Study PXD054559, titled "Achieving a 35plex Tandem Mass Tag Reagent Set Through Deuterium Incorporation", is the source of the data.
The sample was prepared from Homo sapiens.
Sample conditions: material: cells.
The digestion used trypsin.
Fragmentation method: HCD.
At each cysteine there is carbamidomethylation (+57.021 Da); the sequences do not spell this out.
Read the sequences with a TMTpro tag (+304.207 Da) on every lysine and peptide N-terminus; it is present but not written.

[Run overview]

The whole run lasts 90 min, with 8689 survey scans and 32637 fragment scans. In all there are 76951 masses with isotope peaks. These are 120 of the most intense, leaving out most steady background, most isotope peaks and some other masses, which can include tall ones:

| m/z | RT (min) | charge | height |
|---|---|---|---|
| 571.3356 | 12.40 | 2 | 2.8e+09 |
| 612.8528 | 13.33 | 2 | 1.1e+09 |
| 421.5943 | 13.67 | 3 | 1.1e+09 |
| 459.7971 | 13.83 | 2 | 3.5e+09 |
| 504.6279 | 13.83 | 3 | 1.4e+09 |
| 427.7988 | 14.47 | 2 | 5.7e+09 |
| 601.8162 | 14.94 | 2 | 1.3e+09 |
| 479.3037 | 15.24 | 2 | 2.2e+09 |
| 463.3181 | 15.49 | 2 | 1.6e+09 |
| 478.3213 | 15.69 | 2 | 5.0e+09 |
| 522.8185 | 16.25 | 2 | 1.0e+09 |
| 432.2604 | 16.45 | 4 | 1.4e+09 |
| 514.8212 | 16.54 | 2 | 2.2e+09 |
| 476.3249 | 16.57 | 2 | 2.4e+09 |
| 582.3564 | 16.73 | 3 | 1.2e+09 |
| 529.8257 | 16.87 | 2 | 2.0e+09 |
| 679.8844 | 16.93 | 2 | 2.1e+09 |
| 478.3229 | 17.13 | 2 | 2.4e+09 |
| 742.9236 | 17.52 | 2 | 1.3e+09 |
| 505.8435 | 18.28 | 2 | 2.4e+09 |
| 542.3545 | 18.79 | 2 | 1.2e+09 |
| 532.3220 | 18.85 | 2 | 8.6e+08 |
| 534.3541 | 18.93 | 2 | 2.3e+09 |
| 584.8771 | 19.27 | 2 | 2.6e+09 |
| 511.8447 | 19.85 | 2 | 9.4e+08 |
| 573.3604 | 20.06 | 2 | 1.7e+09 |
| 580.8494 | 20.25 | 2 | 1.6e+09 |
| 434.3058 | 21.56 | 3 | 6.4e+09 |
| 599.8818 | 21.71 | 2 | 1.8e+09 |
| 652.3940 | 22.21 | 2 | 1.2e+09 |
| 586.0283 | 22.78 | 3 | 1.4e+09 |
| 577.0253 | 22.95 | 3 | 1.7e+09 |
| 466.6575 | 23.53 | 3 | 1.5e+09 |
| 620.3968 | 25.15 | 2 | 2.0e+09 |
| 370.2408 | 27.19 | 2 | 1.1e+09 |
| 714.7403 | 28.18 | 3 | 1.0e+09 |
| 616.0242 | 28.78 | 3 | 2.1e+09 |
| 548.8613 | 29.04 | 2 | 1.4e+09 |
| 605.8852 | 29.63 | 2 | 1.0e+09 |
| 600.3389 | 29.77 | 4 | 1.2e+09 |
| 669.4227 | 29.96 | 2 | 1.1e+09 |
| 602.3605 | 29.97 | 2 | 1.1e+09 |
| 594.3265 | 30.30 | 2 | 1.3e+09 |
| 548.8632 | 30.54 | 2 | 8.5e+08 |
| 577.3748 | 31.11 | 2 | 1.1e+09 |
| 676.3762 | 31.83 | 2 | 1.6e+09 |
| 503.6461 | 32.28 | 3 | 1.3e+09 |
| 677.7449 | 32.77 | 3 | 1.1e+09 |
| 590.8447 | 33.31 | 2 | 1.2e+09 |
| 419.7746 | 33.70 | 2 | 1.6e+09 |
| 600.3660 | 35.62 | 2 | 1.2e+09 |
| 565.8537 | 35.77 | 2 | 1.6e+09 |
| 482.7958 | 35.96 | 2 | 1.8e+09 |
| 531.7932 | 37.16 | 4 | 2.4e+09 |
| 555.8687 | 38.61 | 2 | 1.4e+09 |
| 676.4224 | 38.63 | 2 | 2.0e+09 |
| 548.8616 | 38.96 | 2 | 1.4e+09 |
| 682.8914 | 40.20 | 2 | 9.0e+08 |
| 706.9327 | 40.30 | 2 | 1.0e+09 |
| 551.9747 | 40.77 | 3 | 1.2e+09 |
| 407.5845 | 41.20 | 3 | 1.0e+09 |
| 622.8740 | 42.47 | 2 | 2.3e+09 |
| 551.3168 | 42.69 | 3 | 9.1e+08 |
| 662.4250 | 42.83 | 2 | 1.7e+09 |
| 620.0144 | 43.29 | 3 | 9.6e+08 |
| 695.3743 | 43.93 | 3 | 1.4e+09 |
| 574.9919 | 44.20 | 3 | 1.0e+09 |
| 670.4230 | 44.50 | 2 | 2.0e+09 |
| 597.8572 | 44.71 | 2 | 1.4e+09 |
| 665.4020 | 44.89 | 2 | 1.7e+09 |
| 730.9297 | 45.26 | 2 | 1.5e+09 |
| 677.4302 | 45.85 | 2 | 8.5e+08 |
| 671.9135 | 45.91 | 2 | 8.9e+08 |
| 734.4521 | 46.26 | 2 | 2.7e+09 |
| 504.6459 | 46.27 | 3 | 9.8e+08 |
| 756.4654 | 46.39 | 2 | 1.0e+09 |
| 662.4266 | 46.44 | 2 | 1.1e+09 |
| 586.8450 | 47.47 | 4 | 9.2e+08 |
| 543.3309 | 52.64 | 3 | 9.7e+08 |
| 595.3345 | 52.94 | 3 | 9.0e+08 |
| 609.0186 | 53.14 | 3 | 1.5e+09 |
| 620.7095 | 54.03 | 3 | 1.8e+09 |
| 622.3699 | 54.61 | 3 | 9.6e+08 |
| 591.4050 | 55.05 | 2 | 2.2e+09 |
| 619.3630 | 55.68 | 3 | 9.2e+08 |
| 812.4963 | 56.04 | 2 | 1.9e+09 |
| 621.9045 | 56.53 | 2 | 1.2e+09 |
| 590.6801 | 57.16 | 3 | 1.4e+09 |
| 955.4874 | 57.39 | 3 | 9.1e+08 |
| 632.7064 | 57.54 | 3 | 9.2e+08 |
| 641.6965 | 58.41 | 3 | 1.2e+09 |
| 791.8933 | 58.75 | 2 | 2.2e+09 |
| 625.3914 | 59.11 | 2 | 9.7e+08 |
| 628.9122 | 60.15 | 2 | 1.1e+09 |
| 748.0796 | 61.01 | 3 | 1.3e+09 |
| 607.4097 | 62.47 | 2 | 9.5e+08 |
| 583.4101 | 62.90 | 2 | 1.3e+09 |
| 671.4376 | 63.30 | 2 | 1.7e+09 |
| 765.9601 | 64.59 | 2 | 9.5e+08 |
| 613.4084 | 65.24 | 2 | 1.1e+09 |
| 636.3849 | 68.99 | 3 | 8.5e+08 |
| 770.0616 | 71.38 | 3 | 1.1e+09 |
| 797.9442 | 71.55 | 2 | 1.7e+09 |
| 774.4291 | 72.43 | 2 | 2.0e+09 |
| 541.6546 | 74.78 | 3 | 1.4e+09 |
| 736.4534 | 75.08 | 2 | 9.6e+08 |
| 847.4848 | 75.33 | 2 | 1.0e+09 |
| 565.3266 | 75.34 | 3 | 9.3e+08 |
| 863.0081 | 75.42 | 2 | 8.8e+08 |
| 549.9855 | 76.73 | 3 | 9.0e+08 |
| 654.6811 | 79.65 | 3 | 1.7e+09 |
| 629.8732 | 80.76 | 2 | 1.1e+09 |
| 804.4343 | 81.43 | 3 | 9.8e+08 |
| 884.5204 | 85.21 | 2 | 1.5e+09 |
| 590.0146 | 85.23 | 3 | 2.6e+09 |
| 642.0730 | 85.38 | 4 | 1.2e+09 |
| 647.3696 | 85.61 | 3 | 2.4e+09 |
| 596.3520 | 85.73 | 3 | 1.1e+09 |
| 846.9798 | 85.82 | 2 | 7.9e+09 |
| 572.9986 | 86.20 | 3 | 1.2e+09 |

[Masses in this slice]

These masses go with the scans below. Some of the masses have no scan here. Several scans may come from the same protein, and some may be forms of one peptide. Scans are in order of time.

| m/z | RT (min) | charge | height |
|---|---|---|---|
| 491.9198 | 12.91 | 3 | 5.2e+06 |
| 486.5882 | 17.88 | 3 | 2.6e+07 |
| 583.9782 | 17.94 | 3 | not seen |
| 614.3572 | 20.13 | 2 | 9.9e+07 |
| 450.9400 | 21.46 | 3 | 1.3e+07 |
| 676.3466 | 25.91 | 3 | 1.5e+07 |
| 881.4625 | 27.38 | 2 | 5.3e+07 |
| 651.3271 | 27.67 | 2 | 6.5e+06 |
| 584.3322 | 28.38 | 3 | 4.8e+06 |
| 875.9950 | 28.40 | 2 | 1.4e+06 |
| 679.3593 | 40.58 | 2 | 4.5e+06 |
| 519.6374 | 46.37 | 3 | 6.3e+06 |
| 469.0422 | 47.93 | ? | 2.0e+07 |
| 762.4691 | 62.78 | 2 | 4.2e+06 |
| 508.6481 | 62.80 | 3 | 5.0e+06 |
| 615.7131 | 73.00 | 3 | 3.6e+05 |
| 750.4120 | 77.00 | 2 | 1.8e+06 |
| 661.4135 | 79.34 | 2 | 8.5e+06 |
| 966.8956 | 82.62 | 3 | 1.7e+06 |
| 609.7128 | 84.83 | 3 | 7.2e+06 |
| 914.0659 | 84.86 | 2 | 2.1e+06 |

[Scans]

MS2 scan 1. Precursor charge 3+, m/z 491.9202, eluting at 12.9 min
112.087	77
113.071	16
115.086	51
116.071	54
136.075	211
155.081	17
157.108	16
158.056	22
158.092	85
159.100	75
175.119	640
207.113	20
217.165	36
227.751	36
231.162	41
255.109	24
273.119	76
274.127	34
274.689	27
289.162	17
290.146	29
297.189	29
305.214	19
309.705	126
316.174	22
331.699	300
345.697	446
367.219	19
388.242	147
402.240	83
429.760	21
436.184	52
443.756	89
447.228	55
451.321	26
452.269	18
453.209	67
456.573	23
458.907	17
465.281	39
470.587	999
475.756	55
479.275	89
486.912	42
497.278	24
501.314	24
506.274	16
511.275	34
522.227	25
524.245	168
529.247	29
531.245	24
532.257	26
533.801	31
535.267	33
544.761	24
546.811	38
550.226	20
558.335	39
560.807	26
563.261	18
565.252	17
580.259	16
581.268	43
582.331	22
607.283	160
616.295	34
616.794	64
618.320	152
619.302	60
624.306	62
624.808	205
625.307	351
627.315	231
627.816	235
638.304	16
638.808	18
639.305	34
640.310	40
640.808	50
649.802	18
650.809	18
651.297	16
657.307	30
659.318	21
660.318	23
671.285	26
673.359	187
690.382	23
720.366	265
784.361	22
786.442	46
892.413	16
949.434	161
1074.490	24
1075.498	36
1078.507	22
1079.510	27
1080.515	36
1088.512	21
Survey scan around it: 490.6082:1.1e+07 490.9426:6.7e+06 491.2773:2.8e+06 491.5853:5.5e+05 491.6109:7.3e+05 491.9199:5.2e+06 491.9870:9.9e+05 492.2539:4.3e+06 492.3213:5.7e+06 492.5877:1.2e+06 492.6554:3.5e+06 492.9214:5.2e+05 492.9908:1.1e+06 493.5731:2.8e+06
Fragment matches: 175.119 -> y1 +R | 290.146 -> y2 +D | 453.209 -> y3 +Y | 524.245 -> y4 +A | 671.285 -> y5 +M(+15.99) | 784.361 -> y6 +L | 231.162 -> b1 2+ +R | 690.382 -> b4 +GGD | 345.697 -> b4 2+ | 402.240 -> b5 2+ +L | 475.756 -> b6 2+ +M(+15.99) | 511.275 -> b7 2+ +A | 157.108 -> y1-H2O | 158.092 -> y1-NH3 | 273.119 -> y2-NH3 | 436.184 -> y3-NH3 | 607.283 -> y5-CH4SO | 720.366 -> y6-CH4SO | 892.413 -> y8-CH4SO | 949.434 -> y9-CH4SO | 501.314 -> b2-NH3 | 558.335 -> b3-NH3 | 673.359 -> b4-NH3 | 786.442 -> b5-NH3 | 470.587 -> parent-CH4SO 3+ | 112.087 -> Imm-R-NH3 | 136.075 -> Imm-Y | 305.214 -> whole tag
Candidate: RGGDLM(+15.99)AYDR (very strong)

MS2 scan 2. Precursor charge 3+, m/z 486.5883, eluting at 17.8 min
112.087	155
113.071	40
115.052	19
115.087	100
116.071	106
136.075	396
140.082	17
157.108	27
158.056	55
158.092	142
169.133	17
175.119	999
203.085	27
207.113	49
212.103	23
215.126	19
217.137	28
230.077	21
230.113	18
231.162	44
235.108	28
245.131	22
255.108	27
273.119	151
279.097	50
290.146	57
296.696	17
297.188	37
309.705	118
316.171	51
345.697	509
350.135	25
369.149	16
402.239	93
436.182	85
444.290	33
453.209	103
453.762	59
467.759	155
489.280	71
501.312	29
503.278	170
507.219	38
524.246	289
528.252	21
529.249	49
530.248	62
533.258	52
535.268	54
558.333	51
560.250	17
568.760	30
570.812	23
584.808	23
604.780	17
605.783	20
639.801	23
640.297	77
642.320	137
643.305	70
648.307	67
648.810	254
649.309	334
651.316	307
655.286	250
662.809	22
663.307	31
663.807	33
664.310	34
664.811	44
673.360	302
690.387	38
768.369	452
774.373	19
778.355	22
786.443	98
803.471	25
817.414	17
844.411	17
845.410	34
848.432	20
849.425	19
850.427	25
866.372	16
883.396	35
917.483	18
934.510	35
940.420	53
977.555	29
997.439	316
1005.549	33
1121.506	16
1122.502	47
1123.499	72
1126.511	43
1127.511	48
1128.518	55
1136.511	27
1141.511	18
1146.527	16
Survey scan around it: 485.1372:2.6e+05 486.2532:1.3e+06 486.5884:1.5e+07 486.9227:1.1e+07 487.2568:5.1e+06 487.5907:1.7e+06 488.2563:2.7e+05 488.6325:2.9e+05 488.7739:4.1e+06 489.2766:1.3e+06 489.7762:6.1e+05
Against scan 1, this peptide measures about 16.00 Da lighter. Shared peaks include scan 1's b1 2+, b4, b4 2+, b5 2+, y1, y2, y3 and y4. Moved by the same mass, divided by the ion's charge: scan 1's b6 2+ to 467.759, b7 2+ to 503.278, y5 to 655.286, y6 to 768.369.
Fragment matches: 175.119 -> y1 +R | 290.146 -> y2 +D | 453.209 -> y3 +Y | 524.246 -> y4 +A | 655.286 -> y5 +M | 768.369 -> y6 +L | 883.396 -> y7 +D | 940.420 -> y8 +G | 997.439 -> y9 +G | 231.162 -> b1 2+ +R | 690.387 -> b4 +GGD | 345.697 -> b4 2+ | 803.471 -> b5 +L | 402.239 -> b5 2+ | 934.510 -> b6 +M | 467.759 -> b6 2+ | 1005.549 -> b7 +A | 503.278 -> b7 2+ | 584.808 -> b8 2+ +Y | 642.320 -> b9 2+ +D | 157.108 -> y1-H2O | 158.092 -> y1-NH3 | 273.119 -> y2-NH3 | 436.182 -> y3-NH3 | 507.219 -> y4-NH3 | 866.372 -> y7-NH3 | 501.312 -> b2-NH3 | 558.333 -> b3-NH3 | 673.360 -> b4-NH3 | 786.443 -> b5-NH3 | 917.483 -> b6-NH3 | 977.555 -> a7 | 203.085 -> int MA | 207.113 -> int AY-CO | 217.137 -> int LM-CO | 230.077 -> int GGD | 235.108 -> int AY | 245.131 -> int LM | 279.097 -> int YD | 316.171 -> int LMA | 350.135 -> int AYD | 112.087 -> Imm-R-NH3 | 136.075 -> Imm-Y
Candidate: RGGDLMAYDR (very strong)

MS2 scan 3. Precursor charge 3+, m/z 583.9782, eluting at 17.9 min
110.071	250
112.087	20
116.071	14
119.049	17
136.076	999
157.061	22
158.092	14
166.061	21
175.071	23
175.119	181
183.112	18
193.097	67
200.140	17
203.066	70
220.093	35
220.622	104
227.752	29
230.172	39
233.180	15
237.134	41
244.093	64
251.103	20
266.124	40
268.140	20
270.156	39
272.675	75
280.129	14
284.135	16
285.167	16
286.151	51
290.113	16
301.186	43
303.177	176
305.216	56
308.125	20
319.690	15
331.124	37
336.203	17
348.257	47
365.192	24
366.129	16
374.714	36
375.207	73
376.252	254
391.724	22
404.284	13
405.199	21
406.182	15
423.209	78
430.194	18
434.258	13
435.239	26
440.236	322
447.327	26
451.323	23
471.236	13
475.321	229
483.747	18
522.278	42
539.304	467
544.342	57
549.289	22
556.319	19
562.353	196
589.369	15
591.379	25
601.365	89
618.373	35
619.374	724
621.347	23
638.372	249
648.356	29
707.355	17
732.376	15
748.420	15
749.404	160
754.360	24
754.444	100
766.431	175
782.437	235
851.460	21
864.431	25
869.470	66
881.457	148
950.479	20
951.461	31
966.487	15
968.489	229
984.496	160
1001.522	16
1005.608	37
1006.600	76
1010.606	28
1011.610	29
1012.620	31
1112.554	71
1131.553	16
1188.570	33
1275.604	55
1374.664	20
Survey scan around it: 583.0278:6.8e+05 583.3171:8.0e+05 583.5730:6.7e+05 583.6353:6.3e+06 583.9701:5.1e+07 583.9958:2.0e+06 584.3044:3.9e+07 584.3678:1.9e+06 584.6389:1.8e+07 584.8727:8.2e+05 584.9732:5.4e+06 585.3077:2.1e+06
Fragment matches: 175.119 -> y1 +R | 303.177 -> y2 +Q | 440.236 -> y3 +H | 220.622 -> y3 2+ | 539.304 -> y4 +V | 270.156 -> y4 2+ | 638.372 -> y5 +V | 319.690 -> y5 2+ | 766.431 -> y6 +Q | 881.457 -> y7 +D | 968.489 -> y8 +S | 1131.553 -> y9 +Y | 1188.570 -> y10 +G | 1275.604 -> y11 +S | 1374.664 -> y12 +V | 376.252 -> b1 +A | 475.321 -> b2 +V | 562.353 -> b3 +S | 619.374 -> b4 +G | 782.437 -> b5 +Y | 869.470 -> b6 +S | 984.496 -> b7 +D | 1112.554 -> b8 +Q | 158.092 -> y1-NH3 | 285.167 -> y2-H2O | 286.151 -> y2-NH3 | 423.209 -> y3-NH3 | 522.278 -> y4-NH3 | 621.347 -> y5-NH3 | 749.404 -> y6-NH3 | 375.207 -> y6-NH3 2+ | 864.431 -> y7-NH3 | 950.479 -> y8-H2O | 951.461 -> y8-NH3 | 544.342 -> b3-H2O | 601.365 -> b4-H2O | 851.460 -> b6-H2O | 966.487 -> b7-H2O | 348.257 -> a1 | 447.327 -> a2 | 591.379 -> a4 | 754.444 -> a5 | 175.071 -> int SD-CO | 203.066 -> int SD | 237.134 -> int VH | 244.093 -> int DQ | 251.103 -> int YS | 266.124 -> int HQ | 290.113 -> int SGY-H2O | 308.125 -> int SGY | 331.124 -> int SDQ | 336.203 -> int VVH | 365.192 -> int VHQ | 366.129 -> int YSD | 430.194 -> int SDQV | 110.071 -> Imm-H | 112.087 -> Imm-R-NH3 | 136.076 -> Imm-Y | 305.216 -> whole tag
Candidate: AVSGYSDQVVHQR (very strong)

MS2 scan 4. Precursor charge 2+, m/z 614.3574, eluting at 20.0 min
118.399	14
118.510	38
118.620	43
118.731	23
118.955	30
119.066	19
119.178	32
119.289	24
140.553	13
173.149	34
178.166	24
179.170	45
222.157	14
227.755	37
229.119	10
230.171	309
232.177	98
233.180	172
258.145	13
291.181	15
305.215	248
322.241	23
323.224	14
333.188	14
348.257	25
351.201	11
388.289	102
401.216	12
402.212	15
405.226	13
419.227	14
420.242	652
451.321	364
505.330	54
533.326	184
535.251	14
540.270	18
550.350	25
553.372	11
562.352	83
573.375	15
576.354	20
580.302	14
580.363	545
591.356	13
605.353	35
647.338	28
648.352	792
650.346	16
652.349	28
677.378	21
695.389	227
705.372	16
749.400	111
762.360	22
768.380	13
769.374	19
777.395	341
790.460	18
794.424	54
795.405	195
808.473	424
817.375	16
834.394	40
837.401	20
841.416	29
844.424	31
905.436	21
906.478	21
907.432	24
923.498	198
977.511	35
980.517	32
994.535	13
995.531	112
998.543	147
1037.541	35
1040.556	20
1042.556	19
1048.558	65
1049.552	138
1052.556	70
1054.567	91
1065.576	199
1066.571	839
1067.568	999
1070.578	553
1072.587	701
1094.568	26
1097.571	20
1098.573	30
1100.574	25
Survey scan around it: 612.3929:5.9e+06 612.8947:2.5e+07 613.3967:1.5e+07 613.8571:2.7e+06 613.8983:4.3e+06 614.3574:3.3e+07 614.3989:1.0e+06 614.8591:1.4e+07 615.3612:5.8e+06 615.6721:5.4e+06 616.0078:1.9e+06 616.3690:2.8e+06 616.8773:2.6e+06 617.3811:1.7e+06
Fragment matches: none made
Candidate: no confident match

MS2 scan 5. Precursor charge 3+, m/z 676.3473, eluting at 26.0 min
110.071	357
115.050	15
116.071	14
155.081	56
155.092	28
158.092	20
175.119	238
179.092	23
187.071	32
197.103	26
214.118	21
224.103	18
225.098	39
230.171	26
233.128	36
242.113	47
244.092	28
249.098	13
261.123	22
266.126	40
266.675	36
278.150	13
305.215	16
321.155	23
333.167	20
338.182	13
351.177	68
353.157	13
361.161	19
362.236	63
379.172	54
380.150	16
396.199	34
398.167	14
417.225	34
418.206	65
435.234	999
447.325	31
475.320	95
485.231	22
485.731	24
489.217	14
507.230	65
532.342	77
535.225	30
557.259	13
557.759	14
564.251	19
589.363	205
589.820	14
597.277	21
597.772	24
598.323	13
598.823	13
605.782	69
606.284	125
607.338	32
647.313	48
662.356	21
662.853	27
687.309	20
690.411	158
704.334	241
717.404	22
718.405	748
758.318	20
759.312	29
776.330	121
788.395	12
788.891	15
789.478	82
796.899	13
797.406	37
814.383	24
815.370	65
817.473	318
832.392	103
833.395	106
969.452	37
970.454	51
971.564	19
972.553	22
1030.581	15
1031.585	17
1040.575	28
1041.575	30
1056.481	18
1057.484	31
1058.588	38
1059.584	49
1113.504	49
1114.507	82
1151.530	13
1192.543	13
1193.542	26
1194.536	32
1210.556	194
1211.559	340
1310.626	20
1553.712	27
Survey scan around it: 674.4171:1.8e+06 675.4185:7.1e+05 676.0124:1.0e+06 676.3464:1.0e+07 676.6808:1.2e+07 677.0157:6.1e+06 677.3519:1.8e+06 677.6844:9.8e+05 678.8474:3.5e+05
Fragment matches: 175.119 -> y1 +R | 338.182 -> y2 +Y | 435.234 -> y3 +P | 647.313 -> y5 +PD | 704.334 -> y6 +G | 832.392 -> y7 +Q | 969.452 -> y8 +H | 485.231 -> y8 2+ | 1056.481 -> y9 +S | 1113.504 -> y10 +G | 557.259 -> y10 2+ | 1210.556 -> y11 +P | 605.782 -> y11 2+ | 833.395 -> y16 2+ | 362.236 -> b1 +G | 475.320 -> b2 +L | 532.342 -> b3 +G | 589.363 -> b4 +G | 718.405 -> b5 +E | 817.473 -> b6 +V | 1058.588 -> b9 +PGS | 598.323 -> b10 2+ +H | 662.356 -> b11 2+ +Q | 796.899 -> b14 2+ +GPD | 158.092 -> y1-NH3 | 321.155 -> y2-NH3 | 417.225 -> y3-H2O | 418.206 -> y3-NH3 | 687.309 -> y6-NH3 | 814.383 -> y7-H2O | 815.370 -> y7-NH3 | 1192.543 -> y11-H2O | 1193.542 -> y11-NH3 | 1040.575 -> b9-H2O | 788.395 -> b14-NH3 2+ | 447.325 -> a2 | 690.411 -> a5 | 789.478 -> a6 | 1030.581 -> a9 | 115.050 -> int GG | 155.081 -> int PG | 187.071 -> int GE | 197.103 -> int SH-CO | 224.103 -> int PGS-H2O | 225.098 -> int SH | 233.128 -> int PY-CO | 242.113 -> int PGS | 244.092 -> int GGE | 261.123 -> int PY | 266.126 -> int HQ | 353.157 -> int SHQ | 379.172 -> int PGSH | 398.167 -> int QGPD | 507.230 -> int PGSHQ | 564.251 -> int PGSHQG | 110.071 -> Imm-H | 305.215 -> whole tag | 485.731 -> y8 2+ 13C | 557.759 -> y10 2+ 13C | 598.823 -> b10 2+ 13C | 662.853 -> b11 2+ 13C | 788.891 -> b14-NH3 2+ 13C | 1031.585 -> a9 13C | 1041.575 -> b9-H2O 13C | 1059.584 -> b9 13C | 1194.536 -> y11-NH3 13C
Candidate: GLGGEVPGSHQGPDPYR (very strong)

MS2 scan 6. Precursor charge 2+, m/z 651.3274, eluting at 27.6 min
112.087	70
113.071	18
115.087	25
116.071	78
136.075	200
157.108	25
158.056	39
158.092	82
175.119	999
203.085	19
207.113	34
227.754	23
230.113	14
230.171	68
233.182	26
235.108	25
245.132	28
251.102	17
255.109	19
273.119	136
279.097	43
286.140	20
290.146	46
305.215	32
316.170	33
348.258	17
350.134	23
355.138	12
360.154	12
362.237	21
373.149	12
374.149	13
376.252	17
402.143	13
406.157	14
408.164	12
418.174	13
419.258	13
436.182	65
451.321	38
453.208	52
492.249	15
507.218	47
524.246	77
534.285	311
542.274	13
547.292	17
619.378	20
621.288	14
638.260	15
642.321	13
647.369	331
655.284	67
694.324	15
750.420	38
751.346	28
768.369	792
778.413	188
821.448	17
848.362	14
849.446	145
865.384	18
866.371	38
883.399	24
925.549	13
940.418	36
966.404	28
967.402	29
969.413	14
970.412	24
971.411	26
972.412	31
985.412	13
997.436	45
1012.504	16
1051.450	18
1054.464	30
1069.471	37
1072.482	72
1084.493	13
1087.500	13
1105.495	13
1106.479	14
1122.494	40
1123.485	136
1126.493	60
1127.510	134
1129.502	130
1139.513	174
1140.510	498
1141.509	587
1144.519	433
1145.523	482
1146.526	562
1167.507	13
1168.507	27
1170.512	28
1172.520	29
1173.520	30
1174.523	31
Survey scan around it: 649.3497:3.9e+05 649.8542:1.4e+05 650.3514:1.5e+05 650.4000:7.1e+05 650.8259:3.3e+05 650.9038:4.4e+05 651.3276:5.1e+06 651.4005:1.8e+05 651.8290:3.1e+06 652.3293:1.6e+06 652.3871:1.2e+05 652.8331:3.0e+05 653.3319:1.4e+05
Relative to scan 2, this peptide measures about 156.10 Da lighter. The peaks in common include that scan's y1, y2, y3, y4, y5, y6, y7 and y8. Moved by the same mass: scan 2's b4 to 534.285 (b3 here), b5 to 647.369 (b4 here), b6 to 778.413 (b5 here), b7 to 849.446 (b6 here).
Fragment matches: 175.119 -> y1 +R | 290.146 -> y2 +D | 453.208 -> y3 +Y | 524.246 -> y4 +A | 655.284 -> y5 +M | 768.369 -> y6 +L | 883.399 -> y7 +D | 940.418 -> y8 +G | 362.237 -> b1 +G | 419.258 -> b2 +G | 534.285 -> b3 +D | 647.369 -> b4 +L | 778.413 -> b5 +M | 849.446 -> b6 +A | 1012.504 -> b7 +Y | 157.108 -> y1-H2O | 158.092 -> y1-NH3 | 273.119 -> y2-NH3 | 436.182 -> y3-NH3 | 507.218 -> y4-NH3 | 638.260 -> y5-NH3 | 751.346 -> y6-NH3 | 865.384 -> y7-H2O | 866.371 -> y7-NH3 | 619.378 -> a4 | 821.448 -> a6 | 642.321 -> parent-H2O 2+ | 203.085 -> int MA | 207.113 -> int AY-CO | 235.108 -> int AY | 245.132 -> int LM | 251.102 -> int YD-CO | 279.097 -> int YD | 286.140 -> int GDL | 316.170 -> int LMA | 350.134 -> int AYD | 112.087 -> Imm-R-NH3 | 136.075 -> Imm-Y | 305.215 -> whole tag
Candidate: GGDLMAYDR (very strong)

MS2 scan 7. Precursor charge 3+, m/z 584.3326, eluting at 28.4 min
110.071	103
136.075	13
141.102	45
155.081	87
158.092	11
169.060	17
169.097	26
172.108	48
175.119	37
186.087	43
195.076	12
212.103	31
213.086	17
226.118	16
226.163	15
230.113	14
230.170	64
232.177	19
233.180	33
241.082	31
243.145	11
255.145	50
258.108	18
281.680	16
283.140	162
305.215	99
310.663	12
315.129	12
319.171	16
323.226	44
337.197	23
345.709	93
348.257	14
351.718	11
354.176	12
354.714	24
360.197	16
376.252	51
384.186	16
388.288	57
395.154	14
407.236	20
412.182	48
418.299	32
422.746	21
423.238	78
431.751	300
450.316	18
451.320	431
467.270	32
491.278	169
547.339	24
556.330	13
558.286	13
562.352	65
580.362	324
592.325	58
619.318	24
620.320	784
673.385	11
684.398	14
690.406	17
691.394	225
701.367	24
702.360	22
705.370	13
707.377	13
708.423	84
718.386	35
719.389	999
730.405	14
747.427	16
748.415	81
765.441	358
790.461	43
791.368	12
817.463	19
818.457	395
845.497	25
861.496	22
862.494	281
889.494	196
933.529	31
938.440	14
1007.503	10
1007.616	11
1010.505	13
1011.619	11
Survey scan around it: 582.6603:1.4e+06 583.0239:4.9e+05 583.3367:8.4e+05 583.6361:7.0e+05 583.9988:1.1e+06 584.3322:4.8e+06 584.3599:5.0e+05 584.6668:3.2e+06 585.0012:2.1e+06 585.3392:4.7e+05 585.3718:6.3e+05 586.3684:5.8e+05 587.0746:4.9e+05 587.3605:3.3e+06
Fragment matches: 451.320 -> y1 +K | 226.163 -> y1 2+ | 580.362 -> y2 +E | 708.423 -> y3 +Q | 354.714 -> y3 2+ | 765.441 -> y4 +G | 862.494 -> y5 +P | 431.751 -> y5 2+ | 933.529 -> y6 +A | 467.270 -> y6 2+ | 376.252 -> b1 +A | 491.278 -> b2 +D | 620.320 -> b3 +E | 719.389 -> b4 +V | 818.457 -> b5 +V | 889.494 -> b6 +A | 562.352 -> y2-H2O | 281.680 -> y2-H2O 2+ | 690.406 -> y3-H2O | 691.394 -> y3-NH3 | 345.709 -> y3-H2O 2+ | 747.427 -> y4-H2O | 748.415 -> y4-NH3 | 422.746 -> y5-H2O 2+ | 423.238 -> y5-NH3 2+ | 348.257 -> a1 | 592.325 -> a3 | 790.461 -> a5 | 861.496 -> a6 | 141.102 -> int AP-CO | 155.081 -> int PG | 158.092 -> int GQ-CO | 169.097 -> int AP | 186.087 -> int GQ | 226.118 -> int APG | 230.113 -> int QE-CO | 258.108 -> int QE | 283.140 -> int PGQ | 315.129 -> int GQE | 354.176 -> int APGQ | 412.182 -> int PGQE | 305.215 -> whole tag
Candidate: ADEVVAPGQEK (very strong)

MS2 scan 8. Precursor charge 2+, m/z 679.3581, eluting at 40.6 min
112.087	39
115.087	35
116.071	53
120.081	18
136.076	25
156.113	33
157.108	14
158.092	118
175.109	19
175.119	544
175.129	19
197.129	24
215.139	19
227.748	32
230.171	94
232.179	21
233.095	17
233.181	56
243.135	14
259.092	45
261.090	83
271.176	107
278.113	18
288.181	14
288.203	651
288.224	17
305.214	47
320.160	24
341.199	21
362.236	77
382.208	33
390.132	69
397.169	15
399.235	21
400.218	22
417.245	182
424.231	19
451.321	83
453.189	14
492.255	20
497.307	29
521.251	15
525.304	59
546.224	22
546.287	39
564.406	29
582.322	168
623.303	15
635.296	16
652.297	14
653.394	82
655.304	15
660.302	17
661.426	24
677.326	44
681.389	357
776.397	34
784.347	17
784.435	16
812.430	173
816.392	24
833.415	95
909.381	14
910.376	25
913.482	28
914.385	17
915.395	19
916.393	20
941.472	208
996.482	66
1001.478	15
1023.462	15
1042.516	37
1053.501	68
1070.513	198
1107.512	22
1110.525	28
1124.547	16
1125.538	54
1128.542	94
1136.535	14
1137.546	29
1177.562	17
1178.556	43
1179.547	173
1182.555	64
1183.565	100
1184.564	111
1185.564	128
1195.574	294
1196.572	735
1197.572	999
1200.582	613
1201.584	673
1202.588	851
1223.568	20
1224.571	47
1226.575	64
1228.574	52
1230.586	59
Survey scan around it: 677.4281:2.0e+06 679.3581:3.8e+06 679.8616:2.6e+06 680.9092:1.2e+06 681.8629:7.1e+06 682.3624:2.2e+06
Fragment matches: 175.119 -> y1 +R | 288.203 -> y2 +I | 417.245 -> y3 +E | 546.287 -> y4 +E | 677.326 -> y5 +M | 776.397 -> y6 +V | 833.415 -> y7 +G | 996.482 -> y8 +Y | 362.236 -> b1 +G | 525.304 -> b2 +Y | 582.322 -> b3 +G | 681.389 -> b4 +V | 812.430 -> b5 +M | 941.472 -> b6 +E | 1070.513 -> b7 +E | 157.108 -> y1-H2O | 158.092 -> y1-NH3 | 271.176 -> y2-NH3 | 399.235 -> y3-H2O | 400.218 -> y3-NH3 | 660.302 -> y5-NH3 | 816.392 -> y7-NH3 | 497.307 -> a2 | 653.394 -> a4 | 784.435 -> a5 | 913.482 -> a6 | 1042.516 -> a7 | 320.160 -> int YGV | 390.132 -> int MEE | 112.087 -> Imm-R-NH3 | 136.076 -> Imm-Y | 305.214 -> whole tag
Candidate: GYGVMEEIR (very strong)

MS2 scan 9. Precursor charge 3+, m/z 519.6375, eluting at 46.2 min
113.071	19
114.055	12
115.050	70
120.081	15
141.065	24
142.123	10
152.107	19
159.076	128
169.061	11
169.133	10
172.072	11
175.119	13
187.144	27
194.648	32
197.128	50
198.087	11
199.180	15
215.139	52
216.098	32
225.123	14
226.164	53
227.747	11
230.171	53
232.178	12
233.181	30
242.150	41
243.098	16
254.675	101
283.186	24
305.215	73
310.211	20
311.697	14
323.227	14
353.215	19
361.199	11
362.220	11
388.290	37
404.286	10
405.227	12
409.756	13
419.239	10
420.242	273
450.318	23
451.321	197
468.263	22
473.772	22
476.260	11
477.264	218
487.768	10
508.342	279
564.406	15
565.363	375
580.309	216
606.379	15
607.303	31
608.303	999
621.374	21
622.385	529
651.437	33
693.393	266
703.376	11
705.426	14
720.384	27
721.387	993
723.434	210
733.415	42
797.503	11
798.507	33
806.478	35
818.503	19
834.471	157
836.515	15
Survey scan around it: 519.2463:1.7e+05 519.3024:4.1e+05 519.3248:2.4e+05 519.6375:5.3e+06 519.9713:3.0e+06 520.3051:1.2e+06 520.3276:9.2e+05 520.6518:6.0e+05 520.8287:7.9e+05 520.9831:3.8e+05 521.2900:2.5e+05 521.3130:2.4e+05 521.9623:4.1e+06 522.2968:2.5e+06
Fragment matches: 451.321 -> y1 +K | 226.164 -> y1 2+ | 508.342 -> y2 +G | 254.675 -> y2 2+ | 622.385 -> y3 +N | 311.697 -> y3 2+ | 693.393 -> b3 +QLM(+15.99) | 806.478 -> b4 +I | 733.415 -> y4-H2O | 305.215 -> whole tag
Candidate: QLM(+15.99)IENGK (strong)

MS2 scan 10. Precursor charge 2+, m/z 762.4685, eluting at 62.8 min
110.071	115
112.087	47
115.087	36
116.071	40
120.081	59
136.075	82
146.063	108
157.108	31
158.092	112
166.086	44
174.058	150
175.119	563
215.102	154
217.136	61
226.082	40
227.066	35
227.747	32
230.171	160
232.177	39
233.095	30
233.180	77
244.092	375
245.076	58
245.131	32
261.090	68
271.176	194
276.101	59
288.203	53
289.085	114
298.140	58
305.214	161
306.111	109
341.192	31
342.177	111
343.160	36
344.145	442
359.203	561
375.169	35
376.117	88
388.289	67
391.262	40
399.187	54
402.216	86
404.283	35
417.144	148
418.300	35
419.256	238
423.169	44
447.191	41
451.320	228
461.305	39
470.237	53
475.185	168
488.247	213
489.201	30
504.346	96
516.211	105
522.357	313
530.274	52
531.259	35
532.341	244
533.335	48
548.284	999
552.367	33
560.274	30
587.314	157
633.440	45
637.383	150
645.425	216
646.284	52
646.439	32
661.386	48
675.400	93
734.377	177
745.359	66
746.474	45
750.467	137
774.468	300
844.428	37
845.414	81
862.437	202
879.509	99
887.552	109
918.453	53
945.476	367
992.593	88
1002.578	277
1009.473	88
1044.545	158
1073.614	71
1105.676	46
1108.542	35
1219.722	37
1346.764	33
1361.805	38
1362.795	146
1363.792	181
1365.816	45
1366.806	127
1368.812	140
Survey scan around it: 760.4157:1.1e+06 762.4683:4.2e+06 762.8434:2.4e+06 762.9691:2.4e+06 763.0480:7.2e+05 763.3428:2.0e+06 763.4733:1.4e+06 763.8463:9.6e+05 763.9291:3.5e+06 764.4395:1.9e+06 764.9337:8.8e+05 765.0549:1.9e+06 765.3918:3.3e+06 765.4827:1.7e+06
Fragment matches: 451.320 -> y1 +K | 522.357 -> y2 +A | 637.383 -> y3 +D | 750.467 -> y4 +L | 879.509 -> y5 +E | 992.593 -> y6 +L | 1105.676 -> y7 +L | 419.256 -> b1 +N | 532.341 -> b2 +L | 645.425 -> b3 +L | 774.468 -> b4 +E | 887.552 -> b5 +L | 1002.578 -> b6 +D | 1073.614 -> b7 +A | 391.262 -> a1 | 504.346 -> a2 | 746.474 -> a4 | 305.214 -> whole tag
Candidate: NLLELDAK (very strong)

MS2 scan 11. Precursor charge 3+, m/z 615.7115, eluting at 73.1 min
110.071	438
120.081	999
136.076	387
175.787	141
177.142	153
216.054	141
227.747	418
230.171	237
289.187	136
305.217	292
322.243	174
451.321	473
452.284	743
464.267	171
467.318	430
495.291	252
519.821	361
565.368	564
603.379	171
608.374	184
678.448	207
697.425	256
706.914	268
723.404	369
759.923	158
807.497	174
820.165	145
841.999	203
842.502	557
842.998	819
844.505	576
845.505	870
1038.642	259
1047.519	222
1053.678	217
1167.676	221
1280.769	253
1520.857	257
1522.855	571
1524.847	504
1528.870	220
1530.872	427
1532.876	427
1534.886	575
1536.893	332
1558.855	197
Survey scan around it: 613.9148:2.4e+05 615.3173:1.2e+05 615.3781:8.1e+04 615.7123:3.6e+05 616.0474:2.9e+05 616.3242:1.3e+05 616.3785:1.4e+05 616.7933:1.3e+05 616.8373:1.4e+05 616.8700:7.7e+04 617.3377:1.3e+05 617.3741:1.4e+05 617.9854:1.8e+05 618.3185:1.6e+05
Fragment matches: 451.321 -> y1 +K | 1038.642 -> y6 | 519.821 -> y6 2+ | 1167.676 -> y7 +E | 1280.769 -> y8 +L | 697.425 -> y9 2+ +L | 452.284 -> b1 +F | 565.368 -> b2 +L | 678.448 -> b3 +L | 807.497 -> b4 +E | 120.081 -> Imm-F | 305.217 -> whole tag
Candidate: FLLEGQVFRK (very strong)

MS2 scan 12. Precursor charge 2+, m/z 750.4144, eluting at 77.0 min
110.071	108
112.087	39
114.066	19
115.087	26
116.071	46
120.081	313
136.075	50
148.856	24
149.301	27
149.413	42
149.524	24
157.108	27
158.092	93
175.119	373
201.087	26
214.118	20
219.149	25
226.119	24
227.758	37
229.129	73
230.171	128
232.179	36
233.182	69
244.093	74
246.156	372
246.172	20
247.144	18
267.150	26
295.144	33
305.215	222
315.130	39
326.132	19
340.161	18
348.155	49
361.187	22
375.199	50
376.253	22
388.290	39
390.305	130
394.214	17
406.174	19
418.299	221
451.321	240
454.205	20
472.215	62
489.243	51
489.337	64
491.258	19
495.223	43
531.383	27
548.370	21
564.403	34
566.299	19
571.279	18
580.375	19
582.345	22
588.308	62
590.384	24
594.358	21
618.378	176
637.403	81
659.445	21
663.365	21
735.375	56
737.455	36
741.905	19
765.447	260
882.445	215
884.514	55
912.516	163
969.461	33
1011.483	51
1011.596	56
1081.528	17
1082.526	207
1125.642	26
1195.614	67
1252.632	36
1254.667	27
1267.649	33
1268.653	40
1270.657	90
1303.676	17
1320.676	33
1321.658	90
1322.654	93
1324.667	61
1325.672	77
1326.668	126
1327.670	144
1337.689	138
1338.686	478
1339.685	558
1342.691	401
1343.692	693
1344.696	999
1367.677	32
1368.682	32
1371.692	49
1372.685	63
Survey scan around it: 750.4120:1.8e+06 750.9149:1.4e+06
Fragment matches: 175.119 -> y1 +R | 246.156 -> y2 +A | 375.199 -> y3 +E | 489.243 -> y4 +N | 588.308 -> y5 +V | 735.375 -> y6 +F | 882.445 -> y7 +F | 1011.483 -> y8 +E | 1082.526 -> y9 +A | 418.299 -> b1 +L | 489.337 -> b2 +A | 618.378 -> b3 +E | 765.447 -> b4 +F | 912.516 -> b5 +F | 1011.596 -> b6 +V | 1254.667 -> b8 +NE | 157.108 -> y1-H2O | 158.092 -> y1-NH3 | 229.129 -> y2-NH3 | 472.215 -> y4-NH3 | 571.279 -> y5-NH3 | 390.305 -> a1 | 590.384 -> a3 | 737.455 -> a4 | 884.514 -> a5 | 741.905 -> parent-NH3 2+ | 315.130 -> int NEA | 348.155 -> int AEF | 361.187 -> int FVN | 394.214 -> int FFV | 495.223 -> int AEFF | 112.087 -> Imm-R-NH3 | 120.081 -> Imm-F | 305.215 -> whole tag
Candidate: LAEFFVNEAR (very strong)

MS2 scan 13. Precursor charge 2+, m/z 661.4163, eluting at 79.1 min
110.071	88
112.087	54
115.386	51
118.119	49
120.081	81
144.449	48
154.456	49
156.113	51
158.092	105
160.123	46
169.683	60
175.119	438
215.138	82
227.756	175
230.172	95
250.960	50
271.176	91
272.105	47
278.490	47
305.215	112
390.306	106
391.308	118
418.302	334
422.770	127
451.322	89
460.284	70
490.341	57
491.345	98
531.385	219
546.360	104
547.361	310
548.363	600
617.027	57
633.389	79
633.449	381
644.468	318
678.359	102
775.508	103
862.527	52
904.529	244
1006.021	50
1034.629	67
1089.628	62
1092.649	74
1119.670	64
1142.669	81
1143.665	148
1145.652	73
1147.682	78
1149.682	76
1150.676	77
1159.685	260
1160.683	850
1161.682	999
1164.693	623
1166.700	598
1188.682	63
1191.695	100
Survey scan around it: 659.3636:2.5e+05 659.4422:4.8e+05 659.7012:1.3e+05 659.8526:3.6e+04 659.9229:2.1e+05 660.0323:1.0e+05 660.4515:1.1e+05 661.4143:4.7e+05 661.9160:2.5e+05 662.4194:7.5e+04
Fragment matches: 175.119 -> y1 +R | 460.284 -> y4 +ATL | 678.359 -> y6 +MS | 904.529 -> y8 +LI | 418.302 -> b1 +L | 531.385 -> b2 +L | 644.468 -> b3 +I | 775.508 -> b4 +M | 862.527 -> b5 +S | 1034.629 -> b7 +AT | 158.092 -> y1-NH3 | 271.176 -> y2-NH3 | 390.306 -> a1 | 112.087 -> Imm-R-NH3 | 305.215 -> whole tag
Candidate: LLIMSATLR (very strong)

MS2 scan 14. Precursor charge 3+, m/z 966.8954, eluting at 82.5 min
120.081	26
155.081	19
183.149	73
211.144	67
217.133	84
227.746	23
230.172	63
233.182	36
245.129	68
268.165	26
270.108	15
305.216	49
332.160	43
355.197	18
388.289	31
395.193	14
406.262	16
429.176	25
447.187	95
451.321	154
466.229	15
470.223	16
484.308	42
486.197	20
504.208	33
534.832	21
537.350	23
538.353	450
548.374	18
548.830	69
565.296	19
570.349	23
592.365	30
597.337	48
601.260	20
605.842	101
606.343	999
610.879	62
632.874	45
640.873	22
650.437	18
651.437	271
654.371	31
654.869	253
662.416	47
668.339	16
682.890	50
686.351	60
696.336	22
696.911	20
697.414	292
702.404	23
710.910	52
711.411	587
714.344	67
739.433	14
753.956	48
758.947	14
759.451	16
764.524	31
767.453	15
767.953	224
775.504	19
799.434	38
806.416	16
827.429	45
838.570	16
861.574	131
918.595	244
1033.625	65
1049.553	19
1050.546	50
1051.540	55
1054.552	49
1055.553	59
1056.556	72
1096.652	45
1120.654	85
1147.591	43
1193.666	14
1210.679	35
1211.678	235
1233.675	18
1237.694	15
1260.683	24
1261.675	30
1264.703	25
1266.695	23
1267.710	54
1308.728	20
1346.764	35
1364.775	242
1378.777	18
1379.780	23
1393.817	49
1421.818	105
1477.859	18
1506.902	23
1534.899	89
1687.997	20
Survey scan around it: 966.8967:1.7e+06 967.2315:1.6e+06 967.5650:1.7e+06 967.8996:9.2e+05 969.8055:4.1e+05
Fragment matches: 451.321 -> y1 +K | 538.353 -> y2 +S | 651.437 -> y3 +I | 764.524 -> y4 +I | 861.574 -> y5 +P | 918.595 -> y6 +G | 1033.625 -> y7 +D | 1120.654 -> y8 +S | 1364.775 -> y10 +PF | 682.890 -> y10 2+ | 1477.859 -> y11 +I | 739.433 -> y11 2+ | 1687.997 -> y13 +PI | 406.262 -> b1 +T | 838.570 -> b2 +K | 484.308 -> b3 2+ +E | 1096.652 -> b4 +E | 548.830 -> b4 2+ | 1211.678 -> b5 +D | 606.343 -> b5 2+ | 1308.728 -> b6 +P | 654.869 -> b6 2+ | 1421.818 -> b7 +I | 711.411 -> b7 2+ | 1534.899 -> b8 +I | 767.953 -> b8 2+ | 1346.764 -> y10-H2O | 1193.666 -> b5-H2O | 597.337 -> b5-H2O 2+ | 702.404 -> b7-H2O 2+ | 758.947 -> b8-H2O 2+ | 1393.817 -> a7 | 1506.902 -> a8 | 155.081 -> int GP | 183.149 -> int PI-CO | 211.144 -> int PI | 217.133 -> int PF-CO | 245.129 -> int PF | 268.165 -> int GPI | 270.108 -> int DGP | 332.160 -> int PFS | 447.187 -> int PFSD | 504.208 -> int PFSDG | 601.260 -> int PFSDGP | 120.081 -> Imm-F | 305.216 -> whole tag | 759.451 -> b8-H2O 2+ 13C
Candidate: TKEEDPIIPFSDGPIISK (very strong)

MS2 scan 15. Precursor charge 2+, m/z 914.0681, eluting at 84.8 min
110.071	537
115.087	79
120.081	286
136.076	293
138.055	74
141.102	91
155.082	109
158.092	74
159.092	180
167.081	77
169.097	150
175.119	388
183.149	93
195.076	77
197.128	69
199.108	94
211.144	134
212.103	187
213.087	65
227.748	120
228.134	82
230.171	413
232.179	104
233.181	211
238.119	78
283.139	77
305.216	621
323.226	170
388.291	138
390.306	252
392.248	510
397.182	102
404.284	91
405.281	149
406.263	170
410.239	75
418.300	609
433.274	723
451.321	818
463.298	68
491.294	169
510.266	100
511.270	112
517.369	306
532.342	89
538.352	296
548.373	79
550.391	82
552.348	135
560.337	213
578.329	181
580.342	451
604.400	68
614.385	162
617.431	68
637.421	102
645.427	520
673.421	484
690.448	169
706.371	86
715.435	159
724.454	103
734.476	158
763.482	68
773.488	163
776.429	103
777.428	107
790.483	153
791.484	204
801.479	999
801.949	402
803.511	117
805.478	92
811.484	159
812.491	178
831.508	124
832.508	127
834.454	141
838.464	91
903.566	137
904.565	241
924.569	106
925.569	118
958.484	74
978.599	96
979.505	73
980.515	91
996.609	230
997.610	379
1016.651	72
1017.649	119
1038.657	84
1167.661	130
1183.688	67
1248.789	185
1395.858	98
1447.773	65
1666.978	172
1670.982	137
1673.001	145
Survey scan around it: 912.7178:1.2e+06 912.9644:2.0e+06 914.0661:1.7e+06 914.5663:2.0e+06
Fragment matches: 451.321 -> y1 +K | 538.352 -> y2 +S | 637.421 -> y3 +V | 724.454 -> y4 +S | 811.484 -> y5 +S | 924.569 -> y6 +I | 433.274 -> b1 +Q | 580.342 -> b2 +F | 790.483 -> b4 +PL | 903.566 -> b5 +I | 1016.651 -> b6 +I | 405.281 -> a1 | 552.348 -> a2 | 120.081 -> Imm-F | 305.216 -> whole tag | 925.569 -> y6 13C
Candidate: QFPLIISSVSK (very strong)

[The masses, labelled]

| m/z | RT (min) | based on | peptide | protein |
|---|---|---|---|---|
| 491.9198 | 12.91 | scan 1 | RGGDLM(+15.99)AYDR | HNRNPK |
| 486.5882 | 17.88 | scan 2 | RGGDLMAYDR | HNRNPK |
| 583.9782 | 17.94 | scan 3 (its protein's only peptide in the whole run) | AVSGYSDQVVHQR | INO80 (rests on one peptide) |
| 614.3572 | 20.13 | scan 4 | no label | - |
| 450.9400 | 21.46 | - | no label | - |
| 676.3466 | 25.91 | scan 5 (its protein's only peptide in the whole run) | GLGGEVPGSHQGPDPYR | TMEM205 (rests on one peptide) |
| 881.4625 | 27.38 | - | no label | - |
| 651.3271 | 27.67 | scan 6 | GGDLMAYDR | HNRNPK |
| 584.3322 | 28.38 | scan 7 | ADEVVAPGQEK | DHX37 |
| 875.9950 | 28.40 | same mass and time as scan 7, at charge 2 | ADEVVAPGQEK | DHX37 |
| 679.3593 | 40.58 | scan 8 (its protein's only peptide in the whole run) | GYGVMEEIR | KLHL18 (rests on one peptide) |
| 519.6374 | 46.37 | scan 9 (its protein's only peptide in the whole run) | QLM(+15.99)IENGK | ELOVL4 (rests on one peptide) |
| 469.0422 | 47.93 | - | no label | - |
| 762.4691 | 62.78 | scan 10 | NLLELDAK | THUMPD2 |
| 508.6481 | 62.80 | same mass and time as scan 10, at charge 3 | NLLELDAK | THUMPD2 |
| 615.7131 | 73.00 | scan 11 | FLLEGQVFRK | DHX37 |
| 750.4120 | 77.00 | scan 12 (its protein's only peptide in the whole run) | LAEFFVNEAR | GGH (rests on one peptide) |
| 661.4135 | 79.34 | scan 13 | LLIMSATLR | DHX37 |
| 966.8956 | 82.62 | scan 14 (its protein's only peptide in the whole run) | TKEEDPIIPFSDGPIISK | RC3H2 (rests on one peptide) |
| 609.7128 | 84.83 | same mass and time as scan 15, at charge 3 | QFPLIISSVSK | THUMPD2 |
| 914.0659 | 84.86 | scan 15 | QFPLIISSVSK | THUMPD2 |

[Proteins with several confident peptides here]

- Scans 1, 2 and 6: 2 peptides of Heterogeneous nuclear ribonucleoprotein K (HNRNPK, P61978). These scans cover residues 316-325 of its 463 residues.
- Scans 7, 11 and 13: 3 peptides of Probable ATP-dependent RNA helicase DHX37 (DHX37, Q8IY37). These scans cover residues 132-142, 404-412 and 1067-1076 of its 1157 residues.
- Scans 10 and 15: 2 peptides of U6 snRNA (guanine-N(2))-methyltransferase THUMPD2 (THUMPD2, Q9BTF0). These scans cover residues 77-87 and 114-121 of its 503 residues.